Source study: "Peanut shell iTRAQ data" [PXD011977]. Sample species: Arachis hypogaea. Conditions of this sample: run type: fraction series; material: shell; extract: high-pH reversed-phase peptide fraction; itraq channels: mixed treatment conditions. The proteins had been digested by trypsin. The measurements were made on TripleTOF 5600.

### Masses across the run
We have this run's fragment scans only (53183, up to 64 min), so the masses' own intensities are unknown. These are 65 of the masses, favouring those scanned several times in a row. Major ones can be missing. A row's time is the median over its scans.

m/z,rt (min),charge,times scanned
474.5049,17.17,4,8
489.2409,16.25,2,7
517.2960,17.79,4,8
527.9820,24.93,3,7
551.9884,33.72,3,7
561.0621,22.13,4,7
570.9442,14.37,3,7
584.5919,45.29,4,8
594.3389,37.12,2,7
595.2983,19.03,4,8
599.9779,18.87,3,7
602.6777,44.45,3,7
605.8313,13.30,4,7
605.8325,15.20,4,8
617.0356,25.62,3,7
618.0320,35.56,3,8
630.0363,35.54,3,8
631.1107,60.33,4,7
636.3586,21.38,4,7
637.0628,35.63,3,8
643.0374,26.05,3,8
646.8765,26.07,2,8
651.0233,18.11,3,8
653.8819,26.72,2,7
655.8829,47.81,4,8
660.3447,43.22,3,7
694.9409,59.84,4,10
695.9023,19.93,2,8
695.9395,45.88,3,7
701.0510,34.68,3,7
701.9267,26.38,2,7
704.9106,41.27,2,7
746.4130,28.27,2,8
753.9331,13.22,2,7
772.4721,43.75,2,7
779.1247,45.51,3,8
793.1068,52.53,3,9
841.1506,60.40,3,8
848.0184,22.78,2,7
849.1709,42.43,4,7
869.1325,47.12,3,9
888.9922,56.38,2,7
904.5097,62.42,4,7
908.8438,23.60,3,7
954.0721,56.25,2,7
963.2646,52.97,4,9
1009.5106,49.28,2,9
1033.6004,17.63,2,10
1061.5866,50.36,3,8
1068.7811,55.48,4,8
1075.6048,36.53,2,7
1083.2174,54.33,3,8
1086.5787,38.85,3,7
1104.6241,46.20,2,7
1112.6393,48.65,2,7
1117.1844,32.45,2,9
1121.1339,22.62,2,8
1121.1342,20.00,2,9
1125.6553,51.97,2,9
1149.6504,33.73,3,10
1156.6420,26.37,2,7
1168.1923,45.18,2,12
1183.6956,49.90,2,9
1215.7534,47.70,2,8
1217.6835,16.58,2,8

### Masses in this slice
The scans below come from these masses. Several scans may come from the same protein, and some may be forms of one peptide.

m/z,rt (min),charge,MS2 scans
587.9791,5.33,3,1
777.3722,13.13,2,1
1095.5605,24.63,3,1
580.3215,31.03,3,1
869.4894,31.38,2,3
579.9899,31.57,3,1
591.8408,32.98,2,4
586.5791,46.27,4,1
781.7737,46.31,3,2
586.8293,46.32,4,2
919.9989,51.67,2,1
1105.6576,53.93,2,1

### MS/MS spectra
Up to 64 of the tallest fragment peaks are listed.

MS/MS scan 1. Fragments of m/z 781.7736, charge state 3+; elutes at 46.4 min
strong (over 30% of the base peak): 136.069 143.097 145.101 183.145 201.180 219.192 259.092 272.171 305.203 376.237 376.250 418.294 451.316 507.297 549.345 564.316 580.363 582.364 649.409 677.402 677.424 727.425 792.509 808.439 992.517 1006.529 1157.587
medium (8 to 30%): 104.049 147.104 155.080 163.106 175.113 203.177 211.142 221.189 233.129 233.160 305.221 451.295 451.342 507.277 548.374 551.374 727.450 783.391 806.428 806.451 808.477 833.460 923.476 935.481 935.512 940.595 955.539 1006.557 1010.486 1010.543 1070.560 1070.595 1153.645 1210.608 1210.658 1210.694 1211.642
Candidate sequences:
- (+304.21)-LMQEEAFGPIMPIMK(+304.21) [0.99]
Protein: Aldehyde dehydrogenase domain-containing protein (Ahy_B01g055536, A0A445AWH7)
What each peak is: [(451.316, "y1"), (582.364, "y2"), (792.509, "y4"), (418.294, "b1"), (549.345, "b2"), (677.402, "b3"), (806.428, "b4"), (935.481, "b5"), (1006.529, "b6"), (1210.608, "b8"), (649.409, "a3")]

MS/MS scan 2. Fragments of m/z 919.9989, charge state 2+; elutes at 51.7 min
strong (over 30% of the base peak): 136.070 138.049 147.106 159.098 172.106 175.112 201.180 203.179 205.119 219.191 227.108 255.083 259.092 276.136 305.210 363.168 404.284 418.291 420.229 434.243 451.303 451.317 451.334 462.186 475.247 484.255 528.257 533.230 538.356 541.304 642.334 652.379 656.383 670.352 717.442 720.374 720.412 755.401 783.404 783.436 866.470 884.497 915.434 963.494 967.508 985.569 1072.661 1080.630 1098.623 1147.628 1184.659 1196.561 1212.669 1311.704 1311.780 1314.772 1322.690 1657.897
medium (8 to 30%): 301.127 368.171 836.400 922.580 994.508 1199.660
Candidate sequences: unidentified

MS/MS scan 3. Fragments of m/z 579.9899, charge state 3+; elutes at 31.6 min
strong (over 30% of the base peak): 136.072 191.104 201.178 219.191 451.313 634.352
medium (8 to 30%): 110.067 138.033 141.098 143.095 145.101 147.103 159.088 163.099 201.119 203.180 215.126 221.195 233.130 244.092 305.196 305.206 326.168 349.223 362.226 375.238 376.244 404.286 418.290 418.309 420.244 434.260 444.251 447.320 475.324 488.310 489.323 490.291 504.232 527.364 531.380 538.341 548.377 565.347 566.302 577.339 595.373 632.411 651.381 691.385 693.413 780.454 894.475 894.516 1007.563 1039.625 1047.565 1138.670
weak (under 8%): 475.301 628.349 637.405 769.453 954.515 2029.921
Candidate sequences:
- (+304.21)-ANSGPLDQYLSLR [0.90]
Protein: ACT domain-containing protein (Ahy_B03g068763, A0A445AAT5)
What each peak is: [(375.238, "y3"), (488.310, "y4"), (651.381, "y5"), (894.475, "y7"), (1007.563, "y8"), (376.244, "b1"), (490.291, "b2"), (634.352, "b4")]

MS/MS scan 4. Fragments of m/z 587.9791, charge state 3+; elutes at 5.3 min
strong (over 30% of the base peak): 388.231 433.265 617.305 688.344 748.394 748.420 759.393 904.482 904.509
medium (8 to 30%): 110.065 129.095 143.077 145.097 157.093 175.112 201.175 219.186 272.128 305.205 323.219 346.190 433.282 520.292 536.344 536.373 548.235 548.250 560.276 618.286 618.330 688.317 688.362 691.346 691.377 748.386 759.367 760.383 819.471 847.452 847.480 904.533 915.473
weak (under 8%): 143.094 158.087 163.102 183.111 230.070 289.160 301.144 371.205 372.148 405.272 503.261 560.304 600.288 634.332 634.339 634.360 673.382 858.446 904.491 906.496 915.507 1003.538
Candidate sequences:
- (+304.21)-QSGGGGVGVAAGGDVNR [0.99]
Protein: RRM domain-containing protein (Ahy_A01g004584, A0A445EWH8)
What each peak is: [(289.160, "y2"), (388.231, "y3"), (503.261, "y4"), (560.276, "y5"), (617.305, "y6"), (688.344, "y7"), (759.367, "y8"), (858.446, "y9"), (915.473, "y10"), (433.265, "b1"), (634.339, "b4"), (691.377, "b5"), (748.386, "b6"), (847.452, "b7"), (904.482, "b8"), (1003.538, "b9"), (371.205, "y3-NH3"), (272.128, "y5-NH3²⁺"), (560.304, "b3-NH3"), (405.272, "a1")]

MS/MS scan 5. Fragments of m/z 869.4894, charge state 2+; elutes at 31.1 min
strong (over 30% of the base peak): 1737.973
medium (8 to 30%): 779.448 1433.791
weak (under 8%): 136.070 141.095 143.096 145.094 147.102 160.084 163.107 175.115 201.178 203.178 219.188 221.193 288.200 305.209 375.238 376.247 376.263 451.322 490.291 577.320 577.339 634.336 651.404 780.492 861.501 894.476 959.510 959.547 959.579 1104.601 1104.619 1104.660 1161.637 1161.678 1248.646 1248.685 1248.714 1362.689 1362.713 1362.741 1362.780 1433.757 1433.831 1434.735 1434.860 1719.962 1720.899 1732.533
The same neutral mass as scan 3, at another charge and at about the same time. Shared peaks include scan 3's b1, b2, y3 and y7.
Candidate sequences:
- (+304.21)-ANSGPLDQYLSLR [0.99]
Protein: ACT domain-containing protein (Ahy_B03g068763, A0A445AAT5)
What each peak is: [(288.200, "y2"), (375.238, "y3"), (779.448, "y6"), (894.476, "y7"), (1104.601, "y9"), (1161.637, "y10"), (1248.646, "y11"), (1362.713, "y12"), (376.247, "b1"), (490.291, "b2"), (577.320, "b3"), (634.336, "b4"), (959.510, "b7")]

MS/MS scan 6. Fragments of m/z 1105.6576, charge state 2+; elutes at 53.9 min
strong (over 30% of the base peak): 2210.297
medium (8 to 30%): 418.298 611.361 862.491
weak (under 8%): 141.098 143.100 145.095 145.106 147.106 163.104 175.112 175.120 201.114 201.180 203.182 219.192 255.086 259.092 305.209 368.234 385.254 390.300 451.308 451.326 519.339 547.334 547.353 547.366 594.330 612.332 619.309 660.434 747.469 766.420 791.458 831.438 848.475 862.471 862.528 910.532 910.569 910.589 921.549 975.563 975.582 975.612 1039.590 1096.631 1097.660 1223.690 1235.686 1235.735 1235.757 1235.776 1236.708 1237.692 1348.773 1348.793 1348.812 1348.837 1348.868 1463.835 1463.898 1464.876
Candidate sequences:
- (+304.21)-LELSDIPVESLVPEPLR [0.99]
Protein: ACT domain-containing protein (Ahy_B03g068763, A0A445AAT5)
What each peak is: [(175.120, "y1"), (385.254, "y3"), (611.361, "y5"), (910.532, "y8"), (1039.590, "y9"), (1235.686, "y11"), (1348.793, "y12"), (1463.835, "y13"), (418.298, "b1"), (547.334, "b2"), (660.434, "b3"), (747.469, "b4"), (862.491, "b5"), (975.563, "b6"), (368.234, "y3-NH3"), (594.330, "y5-NH3"), (390.300, "a1"), (519.339, "a2"), (1096.631, "precursor-H2O²⁺")]

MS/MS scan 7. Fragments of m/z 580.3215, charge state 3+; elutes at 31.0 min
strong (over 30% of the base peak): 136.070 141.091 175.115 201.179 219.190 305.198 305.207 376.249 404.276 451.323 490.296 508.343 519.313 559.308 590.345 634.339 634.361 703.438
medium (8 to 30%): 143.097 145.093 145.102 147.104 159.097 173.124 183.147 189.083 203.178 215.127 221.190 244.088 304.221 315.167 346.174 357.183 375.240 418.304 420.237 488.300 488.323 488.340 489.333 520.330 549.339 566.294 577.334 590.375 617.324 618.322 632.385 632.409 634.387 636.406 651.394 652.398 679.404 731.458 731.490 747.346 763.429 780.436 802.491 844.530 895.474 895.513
Against scan 5, this peptide measures about 0.98 Da heavier. The peaks in common include scan 5's b1, b2, b3, b4 and y3. Moved by the same mass: scan 5's y6 to 780.436, y7 to 895.474.
Candidate sequences:
- (+304.21)-ANSGPLDQ(+0.98)YLSLR [0.90]
Protein: ACT domain-containing protein (Ahy_B03g068763, A0A445AAT5)
What each peak is: [(375.240, "y3"), (488.323, "y4"), (651.394, "y5"), (780.436, "y6"), (895.474, "y7"), (376.249, "b1"), (490.296, "b2"), (577.334, "b3"), (634.339, "b4"), (634.361, "y5-NH3"), (559.308, "b3-H2O"), (617.324, "b4-NH3"), (549.339, "a3")]

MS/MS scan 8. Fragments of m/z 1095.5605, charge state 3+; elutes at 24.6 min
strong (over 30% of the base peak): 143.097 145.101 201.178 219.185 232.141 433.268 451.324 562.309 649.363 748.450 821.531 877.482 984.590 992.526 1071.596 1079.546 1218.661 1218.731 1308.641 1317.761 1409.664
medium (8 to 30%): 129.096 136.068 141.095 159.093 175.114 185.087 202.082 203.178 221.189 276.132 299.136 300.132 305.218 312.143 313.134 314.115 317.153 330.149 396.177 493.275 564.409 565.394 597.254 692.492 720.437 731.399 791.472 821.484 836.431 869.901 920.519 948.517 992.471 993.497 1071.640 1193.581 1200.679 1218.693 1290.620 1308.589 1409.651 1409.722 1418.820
Candidate sequences:
- (+304.21)-QESVEDSNDTQNSQTVFSYEQLK(+304.21) [0.99]
Protein: HP domain-containing protein (Ahy_A06g026783, A0A445CLM5)
What each peak is: [(451.324, "y1"), (564.409, "y2"), (1071.596, "y6"), (1218.661, "y7"), (1317.761, "y8"), (433.268, "b1"), (562.309, "b2"), (992.471, "b6"), (1193.581, "b8"), (1308.589, "b9"), (1409.651, "b10"), (1200.679, "y7-H2O"), (731.399, "b4-NH3")]

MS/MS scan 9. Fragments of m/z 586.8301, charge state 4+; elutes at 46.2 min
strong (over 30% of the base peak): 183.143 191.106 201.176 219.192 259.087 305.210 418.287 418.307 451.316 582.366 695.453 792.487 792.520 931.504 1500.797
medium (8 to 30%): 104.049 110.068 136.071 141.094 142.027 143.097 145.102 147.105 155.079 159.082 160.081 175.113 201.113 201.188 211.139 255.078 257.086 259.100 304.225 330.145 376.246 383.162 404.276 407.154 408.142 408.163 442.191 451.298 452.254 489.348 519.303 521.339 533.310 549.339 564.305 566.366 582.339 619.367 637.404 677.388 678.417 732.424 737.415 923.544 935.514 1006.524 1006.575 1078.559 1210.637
Candidate sequences:
- (+304.21)-LMQEEAFGPIMPIMK(+304.21) via the M+1 peak [0.99]
Protein: Aldehyde dehydrogenase domain-containing protein (Ahy_B01g055536, A0A445AWH7)
What each peak is: [(451.316, "y1"), (582.366, "y2"), (695.453, "y3"), (792.487, "y4"), (923.544, "y5"), (549.339, "b2"), (677.388, "b3"), (1006.524, "b6"), (1210.637, "b8"), (678.417, "y3-NH3"), (521.339, "a2")]

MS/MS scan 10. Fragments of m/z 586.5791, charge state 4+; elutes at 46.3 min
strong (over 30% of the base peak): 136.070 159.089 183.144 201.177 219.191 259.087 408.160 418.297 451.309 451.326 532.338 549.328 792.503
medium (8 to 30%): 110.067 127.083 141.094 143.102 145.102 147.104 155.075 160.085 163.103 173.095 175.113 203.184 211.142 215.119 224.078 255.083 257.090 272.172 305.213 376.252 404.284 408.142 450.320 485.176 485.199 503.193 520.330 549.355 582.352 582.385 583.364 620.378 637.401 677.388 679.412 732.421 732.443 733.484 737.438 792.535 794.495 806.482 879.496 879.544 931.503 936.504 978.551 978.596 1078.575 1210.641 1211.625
The same neutral mass as scan 1, in a different charge state and at about the same time. Shared peaks include that scan's b1, b3, y1, y2 and y4.
Candidate sequences:
- (+304.21)-LMQEEAFGPIMPIMK(+304.21) [0.90]
Protein: Aldehyde dehydrogenase domain-containing protein (Ahy_B01g055536, A0A445AWH7)
What each peak is: [(451.326, "y1"), (582.352, "y2"), (792.503, "y4"), (418.297, "b1"), (549.328, "b2"), (677.388, "b3"), (305.213, "intact tag")]

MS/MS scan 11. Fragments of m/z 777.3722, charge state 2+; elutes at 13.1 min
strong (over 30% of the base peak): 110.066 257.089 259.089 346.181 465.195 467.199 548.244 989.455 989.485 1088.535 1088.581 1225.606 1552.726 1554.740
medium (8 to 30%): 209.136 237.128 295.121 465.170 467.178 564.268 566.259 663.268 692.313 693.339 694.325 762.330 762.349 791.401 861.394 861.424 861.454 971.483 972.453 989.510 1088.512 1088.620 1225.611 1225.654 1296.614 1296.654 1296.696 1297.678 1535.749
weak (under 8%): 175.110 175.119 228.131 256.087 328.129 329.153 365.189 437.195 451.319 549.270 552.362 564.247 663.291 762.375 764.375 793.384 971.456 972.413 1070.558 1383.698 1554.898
Candidate sequences: no reliable match

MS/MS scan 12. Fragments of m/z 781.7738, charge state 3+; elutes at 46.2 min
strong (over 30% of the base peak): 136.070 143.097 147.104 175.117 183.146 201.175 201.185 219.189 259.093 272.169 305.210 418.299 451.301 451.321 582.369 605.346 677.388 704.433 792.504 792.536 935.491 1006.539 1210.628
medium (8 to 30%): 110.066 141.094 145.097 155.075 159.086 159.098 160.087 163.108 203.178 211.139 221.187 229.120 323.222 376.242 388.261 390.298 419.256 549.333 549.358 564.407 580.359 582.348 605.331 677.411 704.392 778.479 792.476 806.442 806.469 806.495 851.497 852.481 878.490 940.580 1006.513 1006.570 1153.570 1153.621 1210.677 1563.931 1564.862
Same precursor as scan 1 and at about the same time. Shared peaks include that scan's b3, b4, b5, b6, b8, y1, y2 and y4.
Candidate sequences:
- (+304.21)-LMQEEAFGPIMPIMK(+304.21) [0.99]
Protein: Aldehyde dehydrogenase domain-containing protein (Ahy_B01g055536, A0A445AWH7)
What each peak is: [(451.321, "y1"), (582.369, "y2"), (792.504, "y4"), (418.299, "b1"), (549.333, "b2"), (677.388, "b3"), (806.442, "b4"), (935.491, "b5"), (1006.513, "b6"), (1153.570, "b7"), (1210.628, "b8"), (390.298, "a1")]

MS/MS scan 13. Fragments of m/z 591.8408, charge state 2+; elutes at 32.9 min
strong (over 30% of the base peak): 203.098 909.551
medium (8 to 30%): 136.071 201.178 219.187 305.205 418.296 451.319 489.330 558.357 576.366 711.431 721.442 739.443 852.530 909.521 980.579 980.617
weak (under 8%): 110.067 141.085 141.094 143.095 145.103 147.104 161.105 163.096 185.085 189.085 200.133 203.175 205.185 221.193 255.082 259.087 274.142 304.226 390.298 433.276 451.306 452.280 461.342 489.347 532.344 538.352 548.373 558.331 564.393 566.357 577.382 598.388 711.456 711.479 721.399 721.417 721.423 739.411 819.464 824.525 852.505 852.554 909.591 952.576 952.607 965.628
Candidate sequences:
- (+304.21)-LASYLGAPS [0.99]
Protein: ACT domain-containing protein (Ahy_B03g068763, A0A445AAT5)
What each peak is: [(274.142, "y3"), (418.296, "b1"), (489.330, "b2"), (576.366, "b3"), (739.443, "b4"), (852.505, "b5"), (909.521, "b6"), (980.579, "b7"), (558.357, "b3-H2O"), (721.417, "b4-H2O"), (390.298, "a1"), (461.342, "a2"), (548.373, "a3"), (711.431, "a4"), (952.576, "a7")]

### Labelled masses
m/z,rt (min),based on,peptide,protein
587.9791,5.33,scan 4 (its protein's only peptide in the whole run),(+304.21)-QSGGGGVGVAAGGDVNR,RRM domain-containing protein (A0A445EWH8) (rests on one peptide)
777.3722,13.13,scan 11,unknown,-
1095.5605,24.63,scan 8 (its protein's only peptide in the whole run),(+304.21)-QESVEDSNDTQNSQTVFSYEQLK(+304.21),HP domain-containing protein (A0A445CLM5) (rests on one peptide)
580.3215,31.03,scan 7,(+304.21)-ANSGPLDQ(+0.98)YLSLR,ACT domain-containing protein (A0A445AAT5)
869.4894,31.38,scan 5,(+304.21)-ANSGPLDQYLSLR,ACT domain-containing protein (A0A445AAT5)
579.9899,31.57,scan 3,(+304.21)-ANSGPLDQYLSLR,ACT domain-containing protein (A0A445AAT5)
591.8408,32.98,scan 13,(+304.21)-LASYLGAPS,ACT domain-containing protein (A0A445AAT5)
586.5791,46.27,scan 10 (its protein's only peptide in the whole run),(+304.21)-LMQEEAFGPIMPIMK(+304.21),Aldehyde dehydrogenase domain-containing protein (A0A445AWH7) (rests on one peptide)
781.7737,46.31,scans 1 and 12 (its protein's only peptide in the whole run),(+304.21)-LMQEEAFGPIMPIMK(+304.21),Aldehyde dehydrogenase domain-containing protein (A0A445AWH7) (rests on one peptide)
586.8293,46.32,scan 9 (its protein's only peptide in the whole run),(+304.21)-LMQEEAFGPIMPIMK(+304.21) via the M+1 peak,Aldehyde dehydrogenase domain-containing protein (A0A445AWH7) (rests on one peptide)
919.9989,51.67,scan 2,unknown,-
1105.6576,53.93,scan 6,(+304.21)-LELSDIPVESLVPEPLR,ACT domain-containing protein (A0A445AAT5)

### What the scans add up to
- Scans 3, 5, 6, 7 and 13: 3 peptides of ACT domain-containing protein (Ahy_B03g068763, A0A445AAT5). These scans cover residues 691-703, 804-820 and 924-932 of its 932 residues.